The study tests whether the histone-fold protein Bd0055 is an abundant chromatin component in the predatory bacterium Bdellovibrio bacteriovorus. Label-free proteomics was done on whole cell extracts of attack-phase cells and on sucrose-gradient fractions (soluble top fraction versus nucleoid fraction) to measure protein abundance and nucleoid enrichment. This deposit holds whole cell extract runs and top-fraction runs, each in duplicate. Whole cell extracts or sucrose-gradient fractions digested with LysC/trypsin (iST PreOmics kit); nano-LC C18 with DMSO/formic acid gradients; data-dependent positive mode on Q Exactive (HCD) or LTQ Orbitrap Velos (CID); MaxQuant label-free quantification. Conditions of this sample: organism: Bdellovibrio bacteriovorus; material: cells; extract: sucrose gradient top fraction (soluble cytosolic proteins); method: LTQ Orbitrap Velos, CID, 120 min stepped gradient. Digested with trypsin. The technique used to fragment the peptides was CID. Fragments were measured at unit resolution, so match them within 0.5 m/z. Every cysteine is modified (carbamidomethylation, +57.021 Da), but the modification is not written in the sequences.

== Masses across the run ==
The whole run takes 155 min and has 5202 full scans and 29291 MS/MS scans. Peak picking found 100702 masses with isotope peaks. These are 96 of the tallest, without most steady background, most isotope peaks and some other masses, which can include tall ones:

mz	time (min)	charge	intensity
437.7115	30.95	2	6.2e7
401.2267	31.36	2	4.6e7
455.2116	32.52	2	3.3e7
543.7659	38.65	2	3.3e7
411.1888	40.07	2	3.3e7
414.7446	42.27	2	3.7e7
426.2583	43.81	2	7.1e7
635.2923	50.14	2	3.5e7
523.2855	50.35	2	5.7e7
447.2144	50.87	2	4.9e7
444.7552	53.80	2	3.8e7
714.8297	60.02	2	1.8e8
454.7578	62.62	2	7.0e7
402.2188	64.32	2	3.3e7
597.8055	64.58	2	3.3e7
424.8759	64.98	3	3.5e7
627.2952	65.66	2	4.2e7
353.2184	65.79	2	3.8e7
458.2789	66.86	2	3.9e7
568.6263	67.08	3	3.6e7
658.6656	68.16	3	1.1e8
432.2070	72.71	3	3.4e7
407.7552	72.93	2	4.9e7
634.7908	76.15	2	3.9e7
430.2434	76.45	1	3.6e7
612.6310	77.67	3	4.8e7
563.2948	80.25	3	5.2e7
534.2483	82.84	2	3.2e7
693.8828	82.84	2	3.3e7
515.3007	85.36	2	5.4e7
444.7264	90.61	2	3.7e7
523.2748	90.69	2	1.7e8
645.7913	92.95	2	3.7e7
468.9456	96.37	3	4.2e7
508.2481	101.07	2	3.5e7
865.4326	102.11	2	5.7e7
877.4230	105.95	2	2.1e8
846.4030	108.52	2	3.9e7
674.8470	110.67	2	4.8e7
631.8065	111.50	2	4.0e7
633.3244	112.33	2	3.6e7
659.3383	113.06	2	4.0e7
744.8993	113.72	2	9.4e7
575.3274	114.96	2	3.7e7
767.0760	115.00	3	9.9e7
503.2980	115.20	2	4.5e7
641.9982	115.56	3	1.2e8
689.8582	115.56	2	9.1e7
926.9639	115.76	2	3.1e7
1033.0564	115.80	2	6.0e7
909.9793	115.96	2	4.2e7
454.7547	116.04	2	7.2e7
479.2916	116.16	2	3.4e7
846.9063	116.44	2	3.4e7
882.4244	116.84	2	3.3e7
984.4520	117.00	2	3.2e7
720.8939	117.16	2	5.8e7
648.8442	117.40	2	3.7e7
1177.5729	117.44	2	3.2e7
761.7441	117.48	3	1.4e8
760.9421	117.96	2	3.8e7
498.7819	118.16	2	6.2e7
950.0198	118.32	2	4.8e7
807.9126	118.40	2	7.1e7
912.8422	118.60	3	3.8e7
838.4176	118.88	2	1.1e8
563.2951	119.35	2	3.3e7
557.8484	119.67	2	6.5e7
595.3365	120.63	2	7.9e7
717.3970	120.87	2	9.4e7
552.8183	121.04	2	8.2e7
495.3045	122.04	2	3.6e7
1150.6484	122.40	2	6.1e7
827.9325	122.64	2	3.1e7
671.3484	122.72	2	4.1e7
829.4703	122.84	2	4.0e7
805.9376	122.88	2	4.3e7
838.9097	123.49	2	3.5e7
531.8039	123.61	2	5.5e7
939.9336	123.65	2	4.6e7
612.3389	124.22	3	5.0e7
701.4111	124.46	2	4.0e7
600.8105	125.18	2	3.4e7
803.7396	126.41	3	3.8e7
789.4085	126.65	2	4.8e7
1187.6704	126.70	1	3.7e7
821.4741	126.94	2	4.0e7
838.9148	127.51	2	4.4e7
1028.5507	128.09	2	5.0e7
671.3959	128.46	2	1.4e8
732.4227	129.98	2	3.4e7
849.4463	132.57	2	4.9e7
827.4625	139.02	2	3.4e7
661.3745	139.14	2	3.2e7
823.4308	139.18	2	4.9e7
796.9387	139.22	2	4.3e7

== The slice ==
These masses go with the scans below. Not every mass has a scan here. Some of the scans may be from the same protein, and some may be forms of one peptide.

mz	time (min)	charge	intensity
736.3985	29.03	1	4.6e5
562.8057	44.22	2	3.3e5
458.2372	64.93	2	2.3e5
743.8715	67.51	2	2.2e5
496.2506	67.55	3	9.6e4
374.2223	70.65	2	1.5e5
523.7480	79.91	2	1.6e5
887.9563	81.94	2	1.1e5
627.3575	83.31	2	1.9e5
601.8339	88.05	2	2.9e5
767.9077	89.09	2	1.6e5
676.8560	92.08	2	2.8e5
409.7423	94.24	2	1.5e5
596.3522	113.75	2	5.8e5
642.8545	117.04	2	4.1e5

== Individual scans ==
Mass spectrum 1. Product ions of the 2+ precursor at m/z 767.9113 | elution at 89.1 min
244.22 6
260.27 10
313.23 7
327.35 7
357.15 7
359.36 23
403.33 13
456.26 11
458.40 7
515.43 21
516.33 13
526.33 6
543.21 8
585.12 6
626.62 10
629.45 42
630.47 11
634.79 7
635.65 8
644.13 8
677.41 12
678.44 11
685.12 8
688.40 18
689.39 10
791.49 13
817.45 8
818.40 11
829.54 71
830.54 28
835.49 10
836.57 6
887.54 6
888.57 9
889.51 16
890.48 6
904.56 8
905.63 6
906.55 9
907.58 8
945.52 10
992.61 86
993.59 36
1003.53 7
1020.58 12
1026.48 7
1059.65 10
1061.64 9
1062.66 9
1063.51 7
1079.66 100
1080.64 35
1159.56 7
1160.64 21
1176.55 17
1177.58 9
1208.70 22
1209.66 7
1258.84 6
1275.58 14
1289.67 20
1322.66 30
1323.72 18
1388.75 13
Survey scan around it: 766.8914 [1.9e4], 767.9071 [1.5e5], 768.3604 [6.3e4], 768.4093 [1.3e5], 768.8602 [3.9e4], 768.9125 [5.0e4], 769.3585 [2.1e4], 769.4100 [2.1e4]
What each peak is: 260.27 [y2 +LK], 359.36 [y3 +V], 458.40 [y4 +V], 515.43 [y5 +G], 629.45 [y6 +N], 829.54 [y8 +EA], 992.61 [y9 +Y], 1079.66 [y10 +S], 1208.70 [y11 +E], 1322.66 [y12 +N], 327.35 [b3 +VLN], 456.26 [b4 +E], 543.21 [b5 +S], 835.49 [b7 +YE], 906.55 [b8 +A], 1020.58 [b9 +N], 1176.55 [b11 +GV], 1275.58 [b12 +V], 1388.75 [b13 +L], 1061.64 [y10-18], 1062.66 [y10-17], 526.33 [b5-17], 688.40 [b6-18], 817.45 [b7-18], 818.40 [b7-17], 888.57 [b8-18], 889.51 [b8-17], 1003.53 [b9-17], 1159.56 [b11-17], 630.47 [y6 M+1], 830.54 [y8 M+1], 836.57 [b7 M+1], 890.48 [b8-17 M+1], 993.59 [y9 M+1], 1063.51 [y10-17 M+1], 1080.64 [y10 M+1], 1177.58 [b11 M+1], 1209.66 [y11 M+1], 1323.72 [y12 M+1]
First choice: VLNESYEANGVVLK
How sure: 0.99

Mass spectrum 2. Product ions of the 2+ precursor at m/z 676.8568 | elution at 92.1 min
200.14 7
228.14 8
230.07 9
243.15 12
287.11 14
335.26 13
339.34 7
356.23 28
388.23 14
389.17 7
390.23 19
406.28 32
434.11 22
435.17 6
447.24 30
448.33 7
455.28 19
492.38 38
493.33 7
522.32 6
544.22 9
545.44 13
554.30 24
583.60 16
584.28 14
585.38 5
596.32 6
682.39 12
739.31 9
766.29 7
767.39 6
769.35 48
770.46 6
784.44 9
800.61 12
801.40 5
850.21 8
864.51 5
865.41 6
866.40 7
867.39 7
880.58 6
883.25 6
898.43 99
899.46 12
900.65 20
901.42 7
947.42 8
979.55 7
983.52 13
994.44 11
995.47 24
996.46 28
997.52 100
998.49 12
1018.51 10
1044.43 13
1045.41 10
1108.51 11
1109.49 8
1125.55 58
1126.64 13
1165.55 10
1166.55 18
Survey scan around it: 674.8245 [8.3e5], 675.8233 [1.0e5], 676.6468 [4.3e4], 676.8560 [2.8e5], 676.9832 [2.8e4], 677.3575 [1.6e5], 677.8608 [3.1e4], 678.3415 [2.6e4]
What each peak is: 335.26 [y3 +STK], 406.28 [y4 +A], 682.39 [y6 +LY], 769.35 [y7 +S], 898.43 [y8 +E], 997.52 [y9 +V], 1125.55 [y10 +Q], 228.14 [b2 +NL], 356.23 [b3 +Q], 455.28 [b4 +V], 584.28 [b5 +E], 784.44 [b7 +SL], 947.42 [b8 +Y], 1018.51 [b9 +A], 230.07 [y2-18], 388.23 [y4-18], 880.58 [y8-18], 979.55 [y9-18], 1108.51 [y10-17], 554.30 [y10-18^2], 766.29 [b7-18], 200.14 [a2], 585.38 [b5 M+1], 770.46 [y7 M+1], 899.46 [y8 M+1], 998.49 [y9 M+1], 1109.49 [y10-17 M+1], 1126.64 [y10 M+1]
First choice: NLQVESLYASTK
How sure: 0.99

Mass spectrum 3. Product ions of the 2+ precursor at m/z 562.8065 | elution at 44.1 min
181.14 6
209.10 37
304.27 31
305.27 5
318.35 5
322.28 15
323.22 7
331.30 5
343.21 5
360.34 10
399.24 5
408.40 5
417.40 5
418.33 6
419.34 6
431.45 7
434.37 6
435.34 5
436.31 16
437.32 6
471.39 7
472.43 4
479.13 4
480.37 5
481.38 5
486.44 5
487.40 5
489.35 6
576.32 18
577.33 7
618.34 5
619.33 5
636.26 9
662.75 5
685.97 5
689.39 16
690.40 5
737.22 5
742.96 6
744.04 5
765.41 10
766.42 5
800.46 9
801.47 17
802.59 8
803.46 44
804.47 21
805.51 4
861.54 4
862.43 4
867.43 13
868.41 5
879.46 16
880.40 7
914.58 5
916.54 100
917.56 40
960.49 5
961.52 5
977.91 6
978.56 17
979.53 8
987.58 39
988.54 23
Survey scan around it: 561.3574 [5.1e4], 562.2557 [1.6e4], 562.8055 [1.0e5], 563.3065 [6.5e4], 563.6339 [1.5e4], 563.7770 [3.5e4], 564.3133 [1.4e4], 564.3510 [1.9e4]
What each peak is: 360.34 [y3 +NVK], 489.35 [y4 +E], 576.32 [y5 +S], 689.39 [y6 +I], 803.46 [y7 +N], 916.54 [y8 +L], 987.58 [y9 +A], 209.10 [b2 +HA], 322.28 [b3 +L], 436.31 [b4 +N], 636.26 [b6 +IS], 765.41 [b7 +E], 879.46 [b8 +N], 978.56 [b9 +V], 343.21 [y3-17], 304.27 [b3-18], 418.33 [b4-18], 419.34 [b4-17], 618.34 [b6-18], 861.54 [b8-18], 862.43 [b8-17], 960.49 [b9-18], 961.52 [b9-17], 181.14 [a2], 437.32 [b4 M+1], 577.33 [y5 M+1], 690.40 [y6 M+1], 766.42 [b7 M+1], 804.47 [y7 M+1], 880.40 [b8 M+1], 917.56 [y8 M+1], 979.53 [b9 M+1], 988.54 [y9 M+1]
First choice: HALNISENVK
How sure: 0.99

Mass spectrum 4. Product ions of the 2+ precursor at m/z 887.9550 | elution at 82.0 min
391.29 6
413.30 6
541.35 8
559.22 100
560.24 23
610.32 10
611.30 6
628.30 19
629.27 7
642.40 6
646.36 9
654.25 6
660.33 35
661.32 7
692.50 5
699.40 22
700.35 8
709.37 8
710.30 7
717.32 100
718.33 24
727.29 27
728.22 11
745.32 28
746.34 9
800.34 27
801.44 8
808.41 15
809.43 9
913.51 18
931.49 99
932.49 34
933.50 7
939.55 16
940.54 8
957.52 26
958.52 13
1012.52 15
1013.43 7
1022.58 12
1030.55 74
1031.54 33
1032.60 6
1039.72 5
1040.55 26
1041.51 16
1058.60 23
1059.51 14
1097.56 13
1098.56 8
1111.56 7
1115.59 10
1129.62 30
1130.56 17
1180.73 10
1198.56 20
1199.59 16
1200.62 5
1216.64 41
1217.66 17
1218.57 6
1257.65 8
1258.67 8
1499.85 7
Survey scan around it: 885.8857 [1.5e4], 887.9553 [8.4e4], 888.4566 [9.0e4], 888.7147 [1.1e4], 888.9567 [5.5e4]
What each peak is: 391.29 [y3 +DEK], 559.22 [y5 +PA], 660.33 [y6 +T], 717.32 [y7 +G], 931.49 [y9 +LT], 1030.55 [y10 +V], 1129.62 [y11 +V], 1257.65 [y12 +Q], 646.36 [b6], 745.32 [b7 +V], 957.52 [b9 +VL], 1058.60 [b10 +T], 1115.59 [b11 +G], 1216.64 [b12 +T], 1499.85 [b15 +PAD], 541.35 [y5-18], 642.40 [y6-18], 699.40 [y7-18], 800.34 [y8-18], 913.51 [y9-18], 1012.52 [y10-18], 1111.56 [y11-18], 628.30 [b6-18], 727.29 [b7-18], 939.55 [b9-18], 1040.55 [b10-18], 1097.56 [b11-18], 1198.56 [b12-18], 560.24 [y5 M+1], 661.32 [y6 M+1], 718.33 [y7 M+1], 728.22 [b7-18 M+1], 746.34 [b7 M+1], 932.49 [y9 M+1], 958.52 [b9 M+1], 1031.54 [y10 M+1], 1059.51 [b10 M+1], 1130.56 [y11 M+1], 1217.66 [b12 M+1], 1258.67 [y12 M+1]
First choice: VSETTQVVLTGTPADEK
How sure: 0.99

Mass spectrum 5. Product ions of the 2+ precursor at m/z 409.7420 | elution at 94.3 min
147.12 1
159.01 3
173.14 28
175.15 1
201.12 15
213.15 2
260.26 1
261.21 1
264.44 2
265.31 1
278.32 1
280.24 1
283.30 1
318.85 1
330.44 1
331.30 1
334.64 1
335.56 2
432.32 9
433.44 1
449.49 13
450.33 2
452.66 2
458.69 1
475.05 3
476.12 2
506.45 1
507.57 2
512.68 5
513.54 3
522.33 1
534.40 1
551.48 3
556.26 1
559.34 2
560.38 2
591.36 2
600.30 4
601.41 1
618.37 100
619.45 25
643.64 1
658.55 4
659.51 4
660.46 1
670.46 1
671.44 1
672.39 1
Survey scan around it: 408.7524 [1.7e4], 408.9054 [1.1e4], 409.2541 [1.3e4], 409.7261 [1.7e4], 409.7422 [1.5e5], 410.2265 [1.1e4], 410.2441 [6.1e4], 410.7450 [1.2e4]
What each peak is: 432.32 [y4], 618.37 [y5 +W], 201.12 [b2 +SL], 559.34 [b5 +WTA], 600.30 [y5-18], 173.14 [a2], 159.01 [imm(W)], 433.44 [y4 M+1], 619.45 [y5 M+1]
First choice: SLWTALK
How sure: 0.99

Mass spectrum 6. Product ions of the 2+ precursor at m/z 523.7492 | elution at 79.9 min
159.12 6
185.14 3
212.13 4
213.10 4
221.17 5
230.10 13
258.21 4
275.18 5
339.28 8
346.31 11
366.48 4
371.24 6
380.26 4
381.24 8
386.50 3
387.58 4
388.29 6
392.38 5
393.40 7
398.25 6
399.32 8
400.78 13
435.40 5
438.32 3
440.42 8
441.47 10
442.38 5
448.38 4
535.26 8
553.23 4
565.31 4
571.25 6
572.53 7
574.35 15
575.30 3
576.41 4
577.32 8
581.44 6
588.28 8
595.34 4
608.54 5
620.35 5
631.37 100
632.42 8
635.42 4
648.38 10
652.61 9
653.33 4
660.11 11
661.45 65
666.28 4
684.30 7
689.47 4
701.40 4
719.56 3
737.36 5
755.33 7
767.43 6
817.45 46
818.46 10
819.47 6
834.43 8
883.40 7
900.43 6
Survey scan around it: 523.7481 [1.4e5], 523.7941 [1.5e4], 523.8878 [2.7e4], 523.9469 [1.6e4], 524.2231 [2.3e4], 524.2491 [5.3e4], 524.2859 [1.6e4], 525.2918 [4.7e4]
What each peak is: 275.18 [y2 +QK], 346.31 [y3 +A], 574.35 [y5 +DL], 631.37 [y6 +G], 817.45 [y7 +W], 230.10 [b2 +DN], 588.28 [b5 +WGD], 701.40 [b6 +L], 900.43 [b8 +AQ], 258.21 [y2-17], 212.13 [b2-18], 398.25 [b3-18], 571.25 [b5-17], 684.30 [b6-17], 755.33 [b7-17], 883.40 [b8-17], 159.12 [imm(W)], 575.30 [y5 M+1], 632.42 [y6 M+1], 818.46 [y7 M+1]
First choice: DNWGDLAQK
How sure: 0.99

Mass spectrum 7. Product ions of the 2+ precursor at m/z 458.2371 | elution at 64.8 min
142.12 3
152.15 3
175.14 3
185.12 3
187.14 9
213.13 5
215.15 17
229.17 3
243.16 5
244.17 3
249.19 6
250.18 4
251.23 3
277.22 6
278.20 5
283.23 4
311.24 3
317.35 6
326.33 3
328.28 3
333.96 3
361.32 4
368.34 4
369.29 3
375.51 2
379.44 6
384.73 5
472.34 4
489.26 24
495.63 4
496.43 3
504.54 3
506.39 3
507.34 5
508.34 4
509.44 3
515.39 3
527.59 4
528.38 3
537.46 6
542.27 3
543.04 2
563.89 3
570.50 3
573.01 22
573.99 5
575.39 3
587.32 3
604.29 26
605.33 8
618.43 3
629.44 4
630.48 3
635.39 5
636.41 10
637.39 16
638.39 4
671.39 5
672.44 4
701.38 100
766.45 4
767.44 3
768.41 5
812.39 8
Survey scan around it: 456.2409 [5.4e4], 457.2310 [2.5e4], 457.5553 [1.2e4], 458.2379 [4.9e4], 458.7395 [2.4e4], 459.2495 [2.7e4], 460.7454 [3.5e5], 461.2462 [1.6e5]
What each peak is: 175.14 [y1 +R], 361.32 [y2 +W], 489.26 [y3 +Q], 604.29 [y4 +D], 701.38 [y5 +P], 215.15 [b2 +LT], 187.14 [a2], 605.33 [y4 M+1]
First choice: LTPDQWR
How sure: 0.85
Alternative assignments: other (prob. 0.15)

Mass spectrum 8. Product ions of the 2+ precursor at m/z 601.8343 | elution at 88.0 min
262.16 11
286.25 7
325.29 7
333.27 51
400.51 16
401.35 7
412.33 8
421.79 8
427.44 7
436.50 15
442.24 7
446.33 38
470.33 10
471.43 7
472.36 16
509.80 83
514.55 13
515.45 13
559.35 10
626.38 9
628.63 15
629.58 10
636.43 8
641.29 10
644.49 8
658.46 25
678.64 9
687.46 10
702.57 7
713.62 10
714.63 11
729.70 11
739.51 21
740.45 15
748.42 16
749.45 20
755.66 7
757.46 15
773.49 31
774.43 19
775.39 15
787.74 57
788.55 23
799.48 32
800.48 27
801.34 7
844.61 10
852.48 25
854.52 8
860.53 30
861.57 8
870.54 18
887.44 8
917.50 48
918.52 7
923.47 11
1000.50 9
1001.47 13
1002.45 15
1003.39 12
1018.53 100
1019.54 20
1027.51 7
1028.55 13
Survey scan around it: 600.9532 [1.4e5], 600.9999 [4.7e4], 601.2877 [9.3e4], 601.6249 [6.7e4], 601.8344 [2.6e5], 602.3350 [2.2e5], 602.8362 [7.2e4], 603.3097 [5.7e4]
What each peak is: 262.16 [y2 +DK], 333.27 [y3 +A], 446.33 [y4 +I], 559.35 [y5 +L], 658.46 [y6 +V], 773.49 [y7 +D], 860.53 [y8 +S], 917.50 [y9 +G], 1018.53 [y10 +T], 509.80 [y10^2], 286.25 [b3 +ALT], 644.49 [b7], 757.46 [b8 +L], 870.54 [b9 +I], 421.79 [y8-18^2], 325.29 [b4-18], 412.33 [b5-18], 626.38 [b7-18], 739.51 [b8-18], 852.48 [b9-18], 923.47 [b10-18], 774.43 [y7 M+1], 861.57 [y8 M+1], 918.52 [y9 M+1], 1019.54 [y10 M+1]
First choice: ALTGSDVLIADK
How sure: 0.99

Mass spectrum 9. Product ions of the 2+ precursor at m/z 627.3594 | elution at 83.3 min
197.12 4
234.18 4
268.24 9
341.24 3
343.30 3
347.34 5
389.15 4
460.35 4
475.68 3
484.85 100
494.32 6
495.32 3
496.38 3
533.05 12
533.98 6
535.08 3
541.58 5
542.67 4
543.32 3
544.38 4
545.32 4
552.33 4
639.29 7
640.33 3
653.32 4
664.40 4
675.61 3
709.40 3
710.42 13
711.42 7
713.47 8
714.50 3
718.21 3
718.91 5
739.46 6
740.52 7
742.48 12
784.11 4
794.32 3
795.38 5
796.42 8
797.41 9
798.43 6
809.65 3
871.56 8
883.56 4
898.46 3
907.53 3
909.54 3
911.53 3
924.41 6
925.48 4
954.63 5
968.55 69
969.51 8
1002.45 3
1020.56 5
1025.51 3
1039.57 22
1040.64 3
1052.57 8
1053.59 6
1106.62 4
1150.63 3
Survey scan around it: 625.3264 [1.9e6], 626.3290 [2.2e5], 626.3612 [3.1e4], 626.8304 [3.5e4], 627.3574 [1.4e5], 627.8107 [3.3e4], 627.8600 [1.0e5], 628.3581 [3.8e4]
What each peak is: 234.18 [y2 +SK], 347.34 [y3 +L], 460.35 [y4 +L], 742.48 [y7 +NPA], 871.56 [y8 +E], 968.55 [y9 +P], 484.85 [y9^2], 1039.57 [y10 +A], 907.53 [b9], 1020.56 [b10 +L], 197.12 [b2-18], 268.24 [b3-18], 494.32 [b5-18], 969.51 [y9 M+1], 1040.64 [y10 M+1]
First choice: LTAPENPALLSK
How sure: 0.99

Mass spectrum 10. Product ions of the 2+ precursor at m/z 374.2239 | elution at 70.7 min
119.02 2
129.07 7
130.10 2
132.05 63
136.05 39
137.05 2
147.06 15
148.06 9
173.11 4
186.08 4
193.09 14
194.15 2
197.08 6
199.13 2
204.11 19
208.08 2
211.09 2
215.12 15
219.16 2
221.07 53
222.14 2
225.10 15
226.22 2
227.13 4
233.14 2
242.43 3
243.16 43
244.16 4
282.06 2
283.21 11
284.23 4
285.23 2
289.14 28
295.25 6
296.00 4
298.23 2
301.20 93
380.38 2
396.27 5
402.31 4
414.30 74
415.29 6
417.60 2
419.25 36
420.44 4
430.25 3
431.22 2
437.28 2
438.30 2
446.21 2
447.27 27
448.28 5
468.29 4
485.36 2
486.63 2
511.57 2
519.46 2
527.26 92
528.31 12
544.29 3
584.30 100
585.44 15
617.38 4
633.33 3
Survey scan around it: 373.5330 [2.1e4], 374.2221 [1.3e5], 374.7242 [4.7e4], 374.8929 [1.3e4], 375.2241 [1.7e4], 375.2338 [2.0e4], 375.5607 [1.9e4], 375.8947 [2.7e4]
What each peak is: 147.06 [y1 +K], 204.11 [y2 +G], 301.20 [y3 +P], 414.30 [y4 +I], 527.26 [y5 +L], 584.30 [y6 +G], 221.07 [b2 +YG], 447.27 [b4 +LI], 544.29 [b5 +P], 129.07 [y1-18], 186.08 [y2-18], 283.21 [y3-18], 396.27 [y4-18], 193.09 [a2], 415.29 [y4 M+1], 448.28 [b4 M+1], 528.31 [y5 M+1], 585.44 [y6 M+1]
First choice: YGLIPGK
How sure: 0.99

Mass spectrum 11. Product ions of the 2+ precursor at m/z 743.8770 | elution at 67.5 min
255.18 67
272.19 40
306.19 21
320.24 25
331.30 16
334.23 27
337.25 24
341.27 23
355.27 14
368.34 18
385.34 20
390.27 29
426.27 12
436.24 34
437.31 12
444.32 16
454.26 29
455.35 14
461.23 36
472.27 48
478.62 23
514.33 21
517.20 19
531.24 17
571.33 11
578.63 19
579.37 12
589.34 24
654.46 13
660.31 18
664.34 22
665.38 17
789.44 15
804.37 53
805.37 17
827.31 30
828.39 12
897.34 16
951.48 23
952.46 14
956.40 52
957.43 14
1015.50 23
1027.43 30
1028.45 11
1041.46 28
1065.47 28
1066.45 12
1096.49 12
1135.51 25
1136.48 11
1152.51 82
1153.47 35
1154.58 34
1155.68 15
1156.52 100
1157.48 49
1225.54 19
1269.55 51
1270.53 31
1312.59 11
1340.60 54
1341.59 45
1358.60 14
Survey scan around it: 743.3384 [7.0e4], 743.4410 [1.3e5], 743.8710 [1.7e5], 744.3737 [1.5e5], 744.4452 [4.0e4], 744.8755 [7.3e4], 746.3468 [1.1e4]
What each peak is: 331.30 [y3 +LAK], 531.24 [y5 +AE], 660.31 [y6 +E], 789.44 [y7 +E], 1015.50 [y9 +PE], 272.19 [b2 +DR], 385.34 [b3 +L], 472.27 [b4 +S], 827.31 [b7 +PEE], 956.40 [b8 +E], 1027.43 [b9 +A], 1156.52 [b10 +E], 1269.55 [b11 +L], 1340.60 [b12 +A], 255.18 [b2-17], 454.26 [b4-18], 444.32 [a4], 1312.59 [a12], 514.33 [b9^2 or y5-17], 828.39 [b7 M+1], 957.43 [b8 M+1], 1028.45 [b9 M+1], 1157.48 [b10 M+1], 1270.53 [b11 M+1], 1341.59 [b12 M+1]
First choice: DRLSPEEEAELAK
How sure: 0.90

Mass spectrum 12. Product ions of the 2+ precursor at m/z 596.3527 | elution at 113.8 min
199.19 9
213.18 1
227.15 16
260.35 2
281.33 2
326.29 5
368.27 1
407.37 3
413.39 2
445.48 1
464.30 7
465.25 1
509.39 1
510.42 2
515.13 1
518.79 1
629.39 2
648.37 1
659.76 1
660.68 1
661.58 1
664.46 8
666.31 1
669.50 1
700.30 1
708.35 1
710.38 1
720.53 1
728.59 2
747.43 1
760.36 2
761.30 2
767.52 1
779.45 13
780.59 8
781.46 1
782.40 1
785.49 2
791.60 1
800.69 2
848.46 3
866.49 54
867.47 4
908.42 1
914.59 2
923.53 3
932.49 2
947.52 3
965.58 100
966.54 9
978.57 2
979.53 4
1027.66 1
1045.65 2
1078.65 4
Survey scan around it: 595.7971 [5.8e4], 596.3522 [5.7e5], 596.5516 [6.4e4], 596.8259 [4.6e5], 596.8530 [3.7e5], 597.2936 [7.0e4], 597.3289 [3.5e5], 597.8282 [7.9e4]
What each peak is: 407.37 [y3 +FIK], 464.30 [y4 +G], 664.46 [y6 +TV], 779.45 [y7 +D], 866.49 [y8 +S], 965.58 [y9 +V], 1078.65 [y10 +L], 227.15 [b2 +IL], 326.29 [b3 +V], 413.39 [b4 +S], 629.39 [b6 +DT], 728.59 [b7 +V], 785.49 [b8 +G], 1045.65 [b10 +FI], 848.46 [y8-18], 947.52 [y9-18], 199.19 [a2], 465.25 [y4 M+1], 780.59 [y7 M+1], 867.47 [y8 M+1], 966.54 [y9 M+1]
First choice: ILVSDTVGFIK
How sure: 0.99

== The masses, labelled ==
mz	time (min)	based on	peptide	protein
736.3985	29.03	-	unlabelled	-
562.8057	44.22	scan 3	HALNISENVK	Uncharacterized protein (Q6MPZ7)
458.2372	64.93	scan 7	LTPDQWR	FecR protein domain-containing protein (Q6MLB3)
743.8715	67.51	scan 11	DRLSPEEEAELAK	hflX
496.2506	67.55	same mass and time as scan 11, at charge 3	DRLSPEEEAELAK	hflX
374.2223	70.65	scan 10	YGLIPGK	hflX
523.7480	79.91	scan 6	DNWGDLAQK	FecR protein domain-containing protein (Q6MLB3)
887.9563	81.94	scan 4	VSETTQVVLTGTPADEK	Uncharacterized protein (Q6MPZ7)
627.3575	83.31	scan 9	LTAPENPALLSK	Uncharacterized protein (Q6MPZ7)
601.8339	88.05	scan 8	ALTGSDVLIADK	hflX
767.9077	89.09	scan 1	VLNESYEANGVVLK	hflX
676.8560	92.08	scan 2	NLQVESLYASTK	FecR protein domain-containing protein (Q6MLB3)
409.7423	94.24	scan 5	SLWTALK	motA
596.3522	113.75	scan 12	ILVSDTVGFIK	hflX
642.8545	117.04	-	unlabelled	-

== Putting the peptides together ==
- Scans 1, 8, 10, 11 and 12: 5 peptides of GTPase HflX (hflX, Q6MIB6). These scans cover residues 268-279, 299-309, 372-384, 439-452 and 467-473 of its 487 residues.
- Scans 2, 6 and 7: 3 peptides of FecR protein domain-containing protein (Bd2101, Q6MLB3). These scans cover residues 65-71, 84-95 and 185-193 of its 241 residues.
- Scans 3, 4 and 9: 3 peptides of Uncharacterized protein (Bd0691, Q6MPZ7). These scans cover residues 151-160, 166-177 and 211-227 of its 345 residues.